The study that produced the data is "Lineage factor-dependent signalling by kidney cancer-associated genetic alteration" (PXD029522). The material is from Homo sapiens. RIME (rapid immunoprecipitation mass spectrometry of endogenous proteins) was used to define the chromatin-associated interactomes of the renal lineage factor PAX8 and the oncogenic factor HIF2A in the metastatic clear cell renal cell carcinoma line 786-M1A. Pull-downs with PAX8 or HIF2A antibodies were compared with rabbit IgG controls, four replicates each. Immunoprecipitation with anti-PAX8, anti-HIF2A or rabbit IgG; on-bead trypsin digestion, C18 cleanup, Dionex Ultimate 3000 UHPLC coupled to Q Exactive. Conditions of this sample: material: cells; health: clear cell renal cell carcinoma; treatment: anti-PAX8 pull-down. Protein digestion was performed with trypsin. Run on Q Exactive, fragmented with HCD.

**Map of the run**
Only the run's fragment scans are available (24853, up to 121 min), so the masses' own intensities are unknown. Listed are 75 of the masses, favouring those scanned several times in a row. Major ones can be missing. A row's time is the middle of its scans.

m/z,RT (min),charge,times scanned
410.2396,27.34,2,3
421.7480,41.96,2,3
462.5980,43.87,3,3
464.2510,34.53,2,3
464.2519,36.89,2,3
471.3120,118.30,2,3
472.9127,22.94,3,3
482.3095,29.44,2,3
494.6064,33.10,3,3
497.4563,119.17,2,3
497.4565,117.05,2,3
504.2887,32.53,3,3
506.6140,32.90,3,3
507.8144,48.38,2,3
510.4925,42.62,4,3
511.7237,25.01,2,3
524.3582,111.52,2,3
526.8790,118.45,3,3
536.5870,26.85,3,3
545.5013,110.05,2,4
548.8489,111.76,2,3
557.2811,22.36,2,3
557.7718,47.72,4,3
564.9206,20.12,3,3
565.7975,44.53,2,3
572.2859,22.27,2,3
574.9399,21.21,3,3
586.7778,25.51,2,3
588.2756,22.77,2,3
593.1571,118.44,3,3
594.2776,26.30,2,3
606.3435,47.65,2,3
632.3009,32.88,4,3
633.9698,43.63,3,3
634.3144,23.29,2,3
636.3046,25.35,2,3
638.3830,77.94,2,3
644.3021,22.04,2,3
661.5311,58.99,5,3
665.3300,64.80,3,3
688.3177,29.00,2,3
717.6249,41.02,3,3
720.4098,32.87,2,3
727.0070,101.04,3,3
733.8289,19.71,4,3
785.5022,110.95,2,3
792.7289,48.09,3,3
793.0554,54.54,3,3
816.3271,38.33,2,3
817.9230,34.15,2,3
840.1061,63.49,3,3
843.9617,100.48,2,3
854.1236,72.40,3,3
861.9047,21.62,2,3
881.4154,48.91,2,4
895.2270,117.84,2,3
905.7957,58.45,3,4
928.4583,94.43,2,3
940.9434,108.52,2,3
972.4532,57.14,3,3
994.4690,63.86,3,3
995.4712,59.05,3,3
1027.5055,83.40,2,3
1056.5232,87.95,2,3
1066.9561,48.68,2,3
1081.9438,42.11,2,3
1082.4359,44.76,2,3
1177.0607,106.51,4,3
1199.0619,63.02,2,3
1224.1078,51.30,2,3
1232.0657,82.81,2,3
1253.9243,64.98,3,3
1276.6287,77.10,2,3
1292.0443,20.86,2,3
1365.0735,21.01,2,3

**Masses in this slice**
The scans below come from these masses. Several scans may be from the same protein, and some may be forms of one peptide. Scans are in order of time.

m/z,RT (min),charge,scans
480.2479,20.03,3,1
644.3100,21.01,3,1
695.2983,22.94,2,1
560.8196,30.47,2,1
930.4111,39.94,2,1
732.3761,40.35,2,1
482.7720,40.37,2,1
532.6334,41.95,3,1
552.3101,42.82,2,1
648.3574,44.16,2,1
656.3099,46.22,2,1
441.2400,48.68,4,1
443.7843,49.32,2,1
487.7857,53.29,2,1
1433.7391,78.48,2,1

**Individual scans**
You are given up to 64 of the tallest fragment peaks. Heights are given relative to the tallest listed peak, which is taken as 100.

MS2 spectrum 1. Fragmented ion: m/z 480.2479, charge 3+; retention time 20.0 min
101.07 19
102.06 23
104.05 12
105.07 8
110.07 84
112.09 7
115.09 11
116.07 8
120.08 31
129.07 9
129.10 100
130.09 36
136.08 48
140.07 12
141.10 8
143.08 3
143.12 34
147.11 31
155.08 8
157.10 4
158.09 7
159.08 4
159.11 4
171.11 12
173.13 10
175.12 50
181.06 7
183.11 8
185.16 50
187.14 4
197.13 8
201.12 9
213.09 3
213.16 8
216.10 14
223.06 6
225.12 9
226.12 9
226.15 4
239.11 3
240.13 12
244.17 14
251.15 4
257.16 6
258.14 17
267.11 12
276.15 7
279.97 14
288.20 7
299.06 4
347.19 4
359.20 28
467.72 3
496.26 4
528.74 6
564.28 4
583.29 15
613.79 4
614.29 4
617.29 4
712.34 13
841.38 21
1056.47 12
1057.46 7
Peak labels: {"101.07": "imm Q", "102.06": "imm E", "110.07": "imm H", "112.09": "imm R-17", "158.09": "y1-17", "175.12": "y1", "185.16": "a2", "213.16": "b2", "240.13": "internal GIS-18", "258.14": "internal GIS", "359.20": "y3", "496.26": "y4", "528.74": "y9(2+)", "583.29": "y5", "613.79": "y11(2+)", "614.29": "y11(2+) iso1", "712.34": "y6", "841.38": "y7", "1056.47": "y9"}
Interpretation: VIGISQEESHPSR
Chance of being right: 99%
Alternative assignments: -
Source protein: Zinc finger protein 40 (HIVEP1, P15822)

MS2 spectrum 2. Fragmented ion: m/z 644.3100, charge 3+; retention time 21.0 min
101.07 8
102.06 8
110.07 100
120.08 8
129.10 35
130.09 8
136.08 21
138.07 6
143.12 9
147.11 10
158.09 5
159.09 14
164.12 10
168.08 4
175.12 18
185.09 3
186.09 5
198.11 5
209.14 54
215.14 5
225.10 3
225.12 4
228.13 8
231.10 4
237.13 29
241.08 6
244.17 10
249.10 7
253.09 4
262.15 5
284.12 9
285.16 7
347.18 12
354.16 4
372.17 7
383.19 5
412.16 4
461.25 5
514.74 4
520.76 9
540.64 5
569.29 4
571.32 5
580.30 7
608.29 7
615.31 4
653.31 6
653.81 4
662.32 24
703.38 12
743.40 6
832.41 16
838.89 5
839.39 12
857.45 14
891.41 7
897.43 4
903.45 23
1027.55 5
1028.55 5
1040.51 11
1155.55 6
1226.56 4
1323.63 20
Peak labels: {"101.07": "imm Q", "102.06": "imm E", "110.07": "imm H", "158.09": "y1-17", "159.09": "imm W", "175.12": "y1", "186.09": "internal QG", "209.14": "a2", "225.10": "internal DH-28", "228.13": "internal VQ", "237.13": "b2", "253.09": "internal DH", "262.15": "y2", "284.12": "internal PAD", "285.16": "internal VQG", "347.18": "b3-18", "372.17": "internal QGW", "461.25": "y4", "514.74": "b9(2+)", "520.76": "y8(2+)", "580.30": "a5", "608.29": "b5", "653.31": "y11-18(2+)", "653.81": "y11-17(2+)", "662.32": "y11(2+)", "703.38": "y5", "832.41": "y6", "838.89": "y14-18(2+)", "839.39": "y14-17(2+)", "891.41": "b8", "897.43": "y15(2+)", "903.45": "y7", "1040.51": "y8", "1155.55": "y9", "1226.56": "y10", "1323.63": "y11"}
Interpretation: HVQGWPADHAEK[+114.0317]QASR
Chance of being right: 90%
Alternative assignments: -
Source protein: WW domain-containing adapter protein with coiled-coil (WAC, Q9BTA9)

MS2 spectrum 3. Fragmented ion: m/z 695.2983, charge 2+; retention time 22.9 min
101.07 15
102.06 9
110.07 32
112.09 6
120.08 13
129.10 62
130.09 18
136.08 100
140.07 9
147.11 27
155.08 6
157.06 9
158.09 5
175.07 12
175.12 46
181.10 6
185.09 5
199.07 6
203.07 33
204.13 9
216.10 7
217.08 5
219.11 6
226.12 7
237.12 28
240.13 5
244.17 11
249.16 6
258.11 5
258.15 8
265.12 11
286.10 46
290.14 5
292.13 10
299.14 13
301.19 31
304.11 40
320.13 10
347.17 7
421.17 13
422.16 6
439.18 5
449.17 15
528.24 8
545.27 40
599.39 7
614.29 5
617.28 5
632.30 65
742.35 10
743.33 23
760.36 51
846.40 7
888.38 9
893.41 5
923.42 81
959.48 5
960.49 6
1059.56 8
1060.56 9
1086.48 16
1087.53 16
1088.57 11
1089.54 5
Peak labels: {"101.07": "imm Q", "112.09": "imm R-17", "136.08": "imm Y", "158.09": "y1-17", "175.07": "a2", "175.12": "y1", "185.09": "internal SP", "199.07": "internal DT-18", "203.07": "b2", "216.10": "internal QS", "217.08": "internal DT", "237.12": "internal TY-28", "265.12": "internal TY", "286.10": "b3-18", "290.14": "y2", "292.13": "internal YQ", "304.11": "b3", "347.17": "y3", "449.17": "b4-18", "528.24": "y5-17", "545.27": "y5", "614.29": "y6-18", "632.30": "y6", "742.35": "y7-18", "743.33": "y7-17", "760.36": "y7", "923.42": "y8", "1086.48": "y9"}
Interpretation: SDTYYQSPTGDR
Chance of being right: 99%
Alternative assignments: -
Source protein: Methyl-CpG-binding domain protein 1 (MBD1, Q9UIS9)

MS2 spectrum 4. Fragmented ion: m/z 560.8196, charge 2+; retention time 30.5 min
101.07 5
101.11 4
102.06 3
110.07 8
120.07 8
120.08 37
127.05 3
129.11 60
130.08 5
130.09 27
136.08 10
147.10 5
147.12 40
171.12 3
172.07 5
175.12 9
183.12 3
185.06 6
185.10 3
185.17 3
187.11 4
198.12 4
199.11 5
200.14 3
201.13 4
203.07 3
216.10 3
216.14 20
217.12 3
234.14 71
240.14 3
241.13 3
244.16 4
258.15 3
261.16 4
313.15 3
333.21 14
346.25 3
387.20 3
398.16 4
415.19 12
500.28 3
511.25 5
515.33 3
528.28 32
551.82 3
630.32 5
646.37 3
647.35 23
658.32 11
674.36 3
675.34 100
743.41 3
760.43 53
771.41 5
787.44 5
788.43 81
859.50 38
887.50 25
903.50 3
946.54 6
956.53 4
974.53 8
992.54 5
Peak labels: {"217.12": "y2-17", "234.14": "y2", "261.16": "internal LF", "333.21": "y3", "387.20": "a3", "398.16": "b3-17", "415.19": "b3", "500.28": "a4", "511.25": "b4-17", "528.28": "b4", "551.82": "prec-18(2+)", "647.35": "a5", "658.32": "b5-17", "675.34": "b5", "760.43": "a6", "771.41": "b6-17", "788.43": "b6", "859.50": "a7", "887.50": "b7", "946.54": "a8", "956.53": "b8-18", "974.53": "b8"}
Interpretation: REELFIVSK
Chance of being right: 99%
Alternative assignments: -
Source protein: Aldo-keto reductase family 1 member B1 (AKR1B1, P15121)

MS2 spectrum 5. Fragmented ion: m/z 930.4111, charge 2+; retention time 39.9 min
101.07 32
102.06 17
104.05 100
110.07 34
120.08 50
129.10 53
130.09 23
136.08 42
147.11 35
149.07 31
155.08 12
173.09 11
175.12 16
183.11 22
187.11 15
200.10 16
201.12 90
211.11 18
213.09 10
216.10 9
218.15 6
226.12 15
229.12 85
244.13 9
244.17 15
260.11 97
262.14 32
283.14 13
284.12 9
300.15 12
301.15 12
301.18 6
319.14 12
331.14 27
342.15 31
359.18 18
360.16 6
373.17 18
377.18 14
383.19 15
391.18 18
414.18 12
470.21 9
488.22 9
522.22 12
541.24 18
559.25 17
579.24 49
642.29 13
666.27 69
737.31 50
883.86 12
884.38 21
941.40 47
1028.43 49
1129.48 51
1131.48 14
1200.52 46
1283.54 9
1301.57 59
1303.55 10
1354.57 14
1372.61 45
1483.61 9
Peak labels: {"101.07": "imm Q", "102.06": "a1", "104.05": "imm M", "120.08": "imm F", "129.10": "y1-18", "130.09": "y1-17", "147.11": "y1", "155.08": "internal AT-18", "173.09": "internal AT", "200.10": "internal QA", "201.12": "a2", "211.11": "b2-18", "216.10": "internal ASG", "229.12": "b2", "244.13": "y2-18", "260.11": "internal MQ", "262.14": "y2", "283.14": "internal QAT-18", "301.15": "internal QAT", "331.14": "internal MQA", "342.15": "b3-18", "359.18": "internal VMQ", "360.16": "b3", "373.17": "y3-18", "391.18": "y3", "470.21": "b4-18", "488.22": "b4", "522.22": "y4", "541.24": "b5-18", "559.25": "b5", "579.24": "y5", "642.29": "b6-18", "666.27": "y6", "737.31": "y7", "884.38": "y8", "941.40": "y9", "1028.43": "y10", "1129.48": "y11", "1200.52": "y12", "1283.54": "y13-18", "1301.57": "y13", "1372.61": "y14"}
Interpretation: EVMQATATSGFASGMEDK
Chance of being right: 99%
Alternative assignments: -
Source protein: WW domain-containing adapter protein with coiled-coil (WAC, Q9BTA9)

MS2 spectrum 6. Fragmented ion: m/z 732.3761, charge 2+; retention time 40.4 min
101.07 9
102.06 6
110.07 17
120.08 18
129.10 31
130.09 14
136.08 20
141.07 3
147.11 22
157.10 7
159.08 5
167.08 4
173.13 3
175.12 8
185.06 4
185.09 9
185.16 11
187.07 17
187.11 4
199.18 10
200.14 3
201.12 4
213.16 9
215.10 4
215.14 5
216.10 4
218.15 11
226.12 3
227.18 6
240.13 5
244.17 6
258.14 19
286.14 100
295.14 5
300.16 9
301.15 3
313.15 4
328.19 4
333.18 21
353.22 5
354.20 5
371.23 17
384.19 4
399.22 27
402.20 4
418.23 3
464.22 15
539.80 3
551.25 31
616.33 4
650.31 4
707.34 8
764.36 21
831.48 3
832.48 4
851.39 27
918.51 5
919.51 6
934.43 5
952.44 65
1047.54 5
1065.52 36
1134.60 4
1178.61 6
Peak labels: {"102.06": "imm E", "129.10": "y1-18", "130.09": "y1-17", "147.11": "y1", "157.10": "internal GV", "159.08": "a2", "185.16": "internal VI-28", "187.07": "b2", "187.11": "internal VS", "199.18": "internal II-28", "213.16": "internal VI", "215.10": "internal DV", "215.14": "internal IT", "227.18": "internal II", "258.14": "a3", "286.14": "b3", "301.15": "internal SGGV", "328.19": "internal DVI", "333.18": "y3", "371.23": "a4", "399.22": "b4", "464.22": "y4", "551.25": "y5", "650.31": "y6", "707.34": "y7", "764.36": "y8", "851.39": "y9", "934.43": "y10-18", "952.44": "y10", "1065.52": "y11", "1178.61": "y12"}
Interpretation: ADVIITSGGVSMGEK
Chance of being right: 99%
Alternative assignments: -
Source protein: Gephyrin (GPHN, Q9NQX3)

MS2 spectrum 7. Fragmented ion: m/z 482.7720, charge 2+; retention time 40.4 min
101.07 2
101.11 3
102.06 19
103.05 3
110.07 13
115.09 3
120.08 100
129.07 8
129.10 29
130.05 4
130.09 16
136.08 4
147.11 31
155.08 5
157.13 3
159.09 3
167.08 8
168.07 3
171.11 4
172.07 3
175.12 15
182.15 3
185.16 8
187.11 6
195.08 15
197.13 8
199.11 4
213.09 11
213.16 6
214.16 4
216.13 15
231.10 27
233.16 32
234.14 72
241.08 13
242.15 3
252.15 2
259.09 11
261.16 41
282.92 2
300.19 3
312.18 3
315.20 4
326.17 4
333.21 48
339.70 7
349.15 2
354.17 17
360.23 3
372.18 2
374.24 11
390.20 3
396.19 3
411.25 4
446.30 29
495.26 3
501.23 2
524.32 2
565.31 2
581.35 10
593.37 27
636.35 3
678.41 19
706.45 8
Relative to scan 4, this peptide measures about 156.10 Da lighter. Recurring here: that scan's y2 and y3. Shifted by that mass: scan 4's b3 to 259.09 (b2 here).
Peak labels: {"101.11": "imm K", "102.06": "a1", "120.08": "imm F", "129.10": "y1-18", "130.09": "y1-17", "147.11": "y1", "185.16": "internal IV-28", "187.11": "internal VS", "213.16": "internal IV", "216.13": "y2-18", "231.10": "a2", "233.16": "internal LF-28", "234.14": "y2", "241.08": "b2-18", "259.09": "b2", "261.16": "internal LF", "300.19": "internal IVS", "315.20": "y3-18", "333.21": "y3", "354.17": "b3-18", "360.23": "internal FIV", "374.24": "internal LFI", "390.20": "internal ELF", "446.30": "y4", "501.23": "b4-18", "593.37": "y5", "706.45": "y6"}
Interpretation: EELFIVSK
Chance of being right: 99%
Alternative assignments: -
Source protein: Aldo-keto reductase family 1 member B1 (AKR1B1, P15121)

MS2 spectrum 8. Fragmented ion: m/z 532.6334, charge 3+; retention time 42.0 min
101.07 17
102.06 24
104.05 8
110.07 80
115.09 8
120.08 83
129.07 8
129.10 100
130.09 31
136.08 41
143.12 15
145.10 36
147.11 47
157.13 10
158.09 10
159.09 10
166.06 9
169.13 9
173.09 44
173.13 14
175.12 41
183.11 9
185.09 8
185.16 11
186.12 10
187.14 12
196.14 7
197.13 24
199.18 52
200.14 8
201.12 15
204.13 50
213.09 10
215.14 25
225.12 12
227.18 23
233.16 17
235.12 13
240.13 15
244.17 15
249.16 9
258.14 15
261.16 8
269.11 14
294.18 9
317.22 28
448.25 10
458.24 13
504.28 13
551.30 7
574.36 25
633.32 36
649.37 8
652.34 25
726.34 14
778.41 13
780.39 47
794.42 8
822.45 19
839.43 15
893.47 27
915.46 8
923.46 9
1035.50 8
Peak labels: {"102.06": "imm E", "104.05": "imm M", "110.07": "imm H", "129.10": "y1-18", "130.09": "y1-17", "147.11": "y1", "186.12": "y2-18", "199.18": "a2", "204.13": "y2", "227.18": "b2", "240.13": "internal GSI-18", "258.14": "internal GSI", "317.22": "y3", "574.36": "y6", "794.42": "b6", "923.46": "b7"}
Interpretation: LLMHGK[+114.0317]EVGSIIGK
Chance of being right: 85%
Alternative assignments: -
Source protein: Poly(rC)-binding protein 1 (PCBP1, Q15365) (or a close relative)

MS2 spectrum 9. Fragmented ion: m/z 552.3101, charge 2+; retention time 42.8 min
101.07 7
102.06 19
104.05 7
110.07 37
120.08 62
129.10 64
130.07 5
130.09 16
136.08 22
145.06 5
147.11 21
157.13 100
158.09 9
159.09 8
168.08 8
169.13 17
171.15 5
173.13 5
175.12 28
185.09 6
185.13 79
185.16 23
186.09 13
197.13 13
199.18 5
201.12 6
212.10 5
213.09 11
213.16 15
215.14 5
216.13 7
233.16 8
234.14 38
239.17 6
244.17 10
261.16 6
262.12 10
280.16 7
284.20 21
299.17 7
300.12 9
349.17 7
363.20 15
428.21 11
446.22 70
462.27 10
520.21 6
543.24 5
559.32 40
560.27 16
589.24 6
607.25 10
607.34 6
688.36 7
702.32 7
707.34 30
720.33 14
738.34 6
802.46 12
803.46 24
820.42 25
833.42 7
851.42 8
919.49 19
Peak labels: {"120.08": "imm F", "129.10": "y1-18", "130.09": "y1-17", "147.11": "y1", "157.13": "a2", "185.09": "internal PD-28", "185.13": "b2", "185.16": "internal IV-28", "212.10": "internal NP", "213.09": "internal PD", "213.16": "internal IV", "216.13": "y2-18", "233.16": "internal LF-28", "234.14": "y2", "261.16": "internal LF", "262.12": "internal FN", "284.20": "b3", "300.12": "internal PDS", "349.17": "y3", "428.21": "y4-18", "446.22": "y4", "543.24": "y5-17", "560.27": "y5", "707.34": "y6", "820.42": "y7", "919.49": "y8"}
Interpretation: AIVLFNPDSK
Chance of being right: 99%
Alternative assignments: -
Source protein: Retinoic acid receptor RXR-alpha (RXRA, P19793)

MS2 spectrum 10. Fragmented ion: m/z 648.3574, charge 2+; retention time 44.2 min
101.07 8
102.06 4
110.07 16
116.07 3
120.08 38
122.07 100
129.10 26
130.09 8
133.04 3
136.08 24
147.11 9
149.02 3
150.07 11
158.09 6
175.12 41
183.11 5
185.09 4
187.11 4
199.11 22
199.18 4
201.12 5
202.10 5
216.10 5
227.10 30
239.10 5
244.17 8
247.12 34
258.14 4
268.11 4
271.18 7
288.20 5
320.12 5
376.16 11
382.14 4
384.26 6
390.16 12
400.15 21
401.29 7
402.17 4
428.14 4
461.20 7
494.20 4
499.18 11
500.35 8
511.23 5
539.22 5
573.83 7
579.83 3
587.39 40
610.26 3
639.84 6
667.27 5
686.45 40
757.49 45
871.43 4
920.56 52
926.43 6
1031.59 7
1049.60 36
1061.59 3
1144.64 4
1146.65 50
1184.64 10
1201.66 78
Peak labels: {"101.07": "imm Q", "129.10": "y1-18", "130.09": "y1-17", "147.11": "y1", "201.12": "y2-17", "539.22": "b5", "587.39": "y5", "610.26": "b6", "639.84": "prec-17(2+)", "686.45": "y6", "757.49": "y7"}
Interpretation: [-17.0265]-QQNNAAVKIQAK
Chance of being right: 90%
Alternative assignments: -
Source protein: Leucine-rich repeat- and IQ domain-containing protein 1 (LRRIQ1, Q96JM4)

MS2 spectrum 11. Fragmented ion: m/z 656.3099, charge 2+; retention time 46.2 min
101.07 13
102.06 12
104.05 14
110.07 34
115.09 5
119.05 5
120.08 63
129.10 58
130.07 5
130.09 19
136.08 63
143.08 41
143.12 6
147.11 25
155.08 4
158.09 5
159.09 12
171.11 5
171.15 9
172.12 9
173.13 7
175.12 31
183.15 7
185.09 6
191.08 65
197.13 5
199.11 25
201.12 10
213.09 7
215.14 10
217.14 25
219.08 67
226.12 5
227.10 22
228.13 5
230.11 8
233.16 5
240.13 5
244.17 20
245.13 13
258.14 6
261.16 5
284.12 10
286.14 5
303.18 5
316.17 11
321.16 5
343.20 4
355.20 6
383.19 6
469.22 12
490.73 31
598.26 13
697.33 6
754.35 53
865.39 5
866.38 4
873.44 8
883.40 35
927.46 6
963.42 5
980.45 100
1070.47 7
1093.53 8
Peak labels: {"102.06": "imm E", "104.05": "imm M", "136.08": "imm Y", "158.09": "y1-17", "175.12": "y1", "191.08": "a2", "199.11": "internal PE-28", "217.14": "internal ML-28", "219.08": "b2", "227.10": "internal PE", "245.13": "internal ML", "284.12": "internal PEG", "286.14": "internal EGV", "321.16": "y2-17", "383.19": "internal PEGV", "469.22": "y3", "490.73": "y8(2+)", "598.26": "y4", "697.33": "y5", "754.35": "y6", "865.39": "y7-18", "883.40": "y7", "963.42": "y8-17", "980.45": "y8", "1093.53": "y9"}
Interpretation: SMLPEGVEMYR
Chance of being right: 99%
Alternative assignments: -
Source protein: Nucleus accumbens-associated protein 2 (NACC2, Q96BF6)

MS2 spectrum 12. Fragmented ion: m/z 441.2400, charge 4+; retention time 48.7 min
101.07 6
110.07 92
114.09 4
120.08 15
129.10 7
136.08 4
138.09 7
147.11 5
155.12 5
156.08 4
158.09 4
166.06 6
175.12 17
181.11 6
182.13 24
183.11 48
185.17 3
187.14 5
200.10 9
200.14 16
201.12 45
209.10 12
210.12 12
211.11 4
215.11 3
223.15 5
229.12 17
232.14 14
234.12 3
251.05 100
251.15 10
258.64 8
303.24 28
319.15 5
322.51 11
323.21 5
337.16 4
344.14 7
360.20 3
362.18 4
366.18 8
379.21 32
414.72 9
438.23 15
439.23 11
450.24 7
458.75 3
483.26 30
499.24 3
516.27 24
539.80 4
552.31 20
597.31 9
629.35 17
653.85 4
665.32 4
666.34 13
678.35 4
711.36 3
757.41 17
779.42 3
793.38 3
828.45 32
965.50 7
Peak labels: {"101.07": "a1", "110.07": "imm H", "120.08": "imm F", "158.09": "y1-17", "175.12": "y1", "181.11": "internal HA-28", "200.10": "internal AQ", "200.14": "a2", "201.12": "internal LD-28", "209.10": "internal HA", "210.12": "b2-18", "211.11": "b2-17", "215.11": "y2-17", "223.15": "internal LH-28", "229.12": "internal LD", "232.14": "y2", "251.15": "internal LH", "258.64": "y4(2+)", "322.51": "y8(3+)", "323.21": "b3-18", "337.16": "internal HAQ", "344.14": "internal DID", "360.20": "y9(3+)", "362.18": "y3-17", "366.18": "internal DLH", "379.21": "y3", "414.72": "y7(2+)", "438.23": "b4-18", "450.24": "internal LHAQ", "458.75": "b8-18(2+)", "483.26": "y8(2+)", "499.24": "y4-17", "516.27": "y4", "539.80": "y9(2+)", "597.31": "y10(2+)", "629.35": "y5", "653.85": "y11(2+)", "666.34": "b6-18", "711.36": "y12(2+)", "757.41": "y6", "779.42": "b7-18", "828.45": "y7", "965.50": "y8"}
Interpretation: QVLDIDLHAQIHFGR
Chance of being right: 99%
Alternative assignments: -
Source protein: Gephyrin (GPHN, Q9NQX3)

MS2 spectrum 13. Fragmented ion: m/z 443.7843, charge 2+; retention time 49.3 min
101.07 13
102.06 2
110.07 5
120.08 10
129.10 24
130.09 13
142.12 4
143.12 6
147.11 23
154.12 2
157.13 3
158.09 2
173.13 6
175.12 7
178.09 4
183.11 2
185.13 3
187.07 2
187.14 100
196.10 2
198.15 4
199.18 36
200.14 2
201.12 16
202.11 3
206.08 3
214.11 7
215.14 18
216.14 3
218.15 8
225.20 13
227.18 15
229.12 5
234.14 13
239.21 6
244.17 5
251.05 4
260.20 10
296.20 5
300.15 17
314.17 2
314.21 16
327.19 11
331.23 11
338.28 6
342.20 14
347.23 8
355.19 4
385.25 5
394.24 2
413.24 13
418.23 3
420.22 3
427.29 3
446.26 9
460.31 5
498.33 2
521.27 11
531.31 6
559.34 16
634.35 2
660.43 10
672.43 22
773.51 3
Peak labels: {"129.10": "y1-18", "130.09": "y1-17", "147.11": "y1", "187.14": "a2", "215.14": "b2", "260.20": "y2", "300.15": "internal LDA", "314.21": "y3-17", "331.23": "y3", "342.20": "internal ILD", "413.24": "internal ILDA", "446.26": "y4", "559.34": "y5", "672.43": "y6"}
Interpretation: TLILDALK
Chance of being right: 99%
Alternative assignments: -
Source protein: Transcription factor HES-1 (HES1, Q14469)
Probably mixed in: LLSILLSK (2+, m/z 443.80): b2 227.18, y2 234.14, y3 347.23, b4 427.29, y4 460.31, y6 660.43, y7 773.51

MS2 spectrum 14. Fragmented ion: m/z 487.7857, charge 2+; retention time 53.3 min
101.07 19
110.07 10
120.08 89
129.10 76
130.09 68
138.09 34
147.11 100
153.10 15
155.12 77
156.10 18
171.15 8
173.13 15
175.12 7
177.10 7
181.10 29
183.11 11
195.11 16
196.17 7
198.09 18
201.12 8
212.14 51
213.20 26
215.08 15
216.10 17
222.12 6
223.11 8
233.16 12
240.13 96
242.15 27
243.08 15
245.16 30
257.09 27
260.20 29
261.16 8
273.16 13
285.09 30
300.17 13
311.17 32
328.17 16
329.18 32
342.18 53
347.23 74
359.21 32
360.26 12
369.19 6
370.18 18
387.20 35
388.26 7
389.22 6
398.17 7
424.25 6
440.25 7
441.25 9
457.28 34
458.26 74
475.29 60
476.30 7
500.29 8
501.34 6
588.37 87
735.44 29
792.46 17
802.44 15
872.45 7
Peak labels: {"101.07": "imm Q", "129.10": "y1-18", "130.09": "y1-17", "147.11": "y1", "260.20": "y2", "300.17": "b3", "311.17": "internal SQL-18", "329.18": "internal SQL", "388.26": "y3", "457.28": "y4-18", "458.26": "y4-17", "475.29": "y4", "500.29": "b5"}
Interpretation: KGNISSQLK
Chance of being right: 75%
Alternative assignments: KGNSISQLK (20%)
These differ by one swap of neighbours.
Source protein: Inositol hexakisphosphate kinase 2 (IP6K2, Q9UHH9), if the peptide is right

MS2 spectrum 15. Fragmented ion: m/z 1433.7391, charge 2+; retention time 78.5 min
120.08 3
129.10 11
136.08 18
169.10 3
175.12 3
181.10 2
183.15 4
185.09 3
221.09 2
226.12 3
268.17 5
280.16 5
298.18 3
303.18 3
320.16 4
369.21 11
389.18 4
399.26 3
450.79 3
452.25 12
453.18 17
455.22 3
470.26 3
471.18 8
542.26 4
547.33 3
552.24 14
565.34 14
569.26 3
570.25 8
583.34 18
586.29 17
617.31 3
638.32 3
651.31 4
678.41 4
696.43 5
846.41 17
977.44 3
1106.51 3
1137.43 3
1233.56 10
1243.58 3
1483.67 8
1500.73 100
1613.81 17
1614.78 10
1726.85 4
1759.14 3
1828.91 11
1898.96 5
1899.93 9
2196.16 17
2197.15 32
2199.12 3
Peak labels: {"136.08": "imm Y", "169.10": "b2-18", "175.12": "y1", "185.09": "internal PS", "221.09": "internal YG", "226.12": "internal PQ", "268.17": "internal IPG", "280.16": "internal PSL-18", "298.18": "internal PSL", "320.16": "internal YGV", "369.21": "internal PSLA", "389.18": "internal YPQ", "399.26": "internal LATL", "470.26": "internal PSLAT", "471.18": "internal SYYG", "542.26": "a5", "552.24": "b5-18", "569.26": "y5-17", "570.25": "b5", "583.34": "internal PSLATL", "586.29": "y5", "651.31": "b6-18", "846.41": "y7", "977.44": "y8", "1233.56": "y10", "1500.73": "y13", "1613.81": "y14", "1898.96": "y17", "2196.16": "y20", "2197.15": "y20 iso1"}
Interpretation: VSYYGVPSLATLIPGIQQMPYPQGER via the M+2 peak
Chance of being right: 90%
Alternative assignments: -
Source protein: Nucleus accumbens-associated protein 2 (NACC2, Q96BF6)

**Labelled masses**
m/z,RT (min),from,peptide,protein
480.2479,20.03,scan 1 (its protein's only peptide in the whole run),VIGISQEESHPSR,HIVEP1 (rests on one peptide)
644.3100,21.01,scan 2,HVQGWPADHAEK[+114.0317]QASR,WAC
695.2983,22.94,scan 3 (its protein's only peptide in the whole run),SDTYYQSPTGDR,MBD1 (rests on one peptide)
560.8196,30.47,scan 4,REELFIVSK,AKR1B1
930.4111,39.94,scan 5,EVMQATATSGFASGMEDK,WAC
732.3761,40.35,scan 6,ADVIITSGGVSMGEK,GPHN
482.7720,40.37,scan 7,EELFIVSK,AKR1B1
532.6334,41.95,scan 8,LLMHGK[+114.0317]EVGSIIGK,PCBP1 (or a close relative)
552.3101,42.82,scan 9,AIVLFNPDSK,RXRA
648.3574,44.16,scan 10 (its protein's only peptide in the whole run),[-17.0265]-QQNNAAVKIQAK,LRRIQ1 (rests on one peptide)
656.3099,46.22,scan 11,SMLPEGVEMYR,NACC2
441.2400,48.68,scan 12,QVLDIDLHAQIHFGR,GPHN
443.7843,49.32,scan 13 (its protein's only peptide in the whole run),TLILDALK,HES1 (rests on one peptide)
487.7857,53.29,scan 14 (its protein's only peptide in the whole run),KGNISSQLK (uncertain),"IP6K2, if the peptide is right (rests on one peptide)"
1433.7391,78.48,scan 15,VSYYGVPSLATLIPGIQQMPYPQGER via the M+2 peak,NACC2

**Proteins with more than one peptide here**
- Scans 2 and 5: 2 peptides of WW domain-containing adapter protein with coiled-coil (WAC, Q9BTA9). These scans cover residues 190-207 and 570-585 of its 647 residues.
- Scans 4 and 7: 2 peptides of Aldo-keto reductase family 1 member B1 (AKR1B1, P15121). These scans cover residues 70-78 of its 316 residues.
- Scans 6 and 12: 2 peptides of Gephyrin (GPHN, Q9NQX3). These scans cover residues 565-579 and 584-598 of its 736 residues.
- Scans 11 and 15: 2 peptides of Nucleus accumbens-associated protein 2 (NACC2, Q96BF6). These scans cover residues 221-246 and 457-467 of its 587 residues.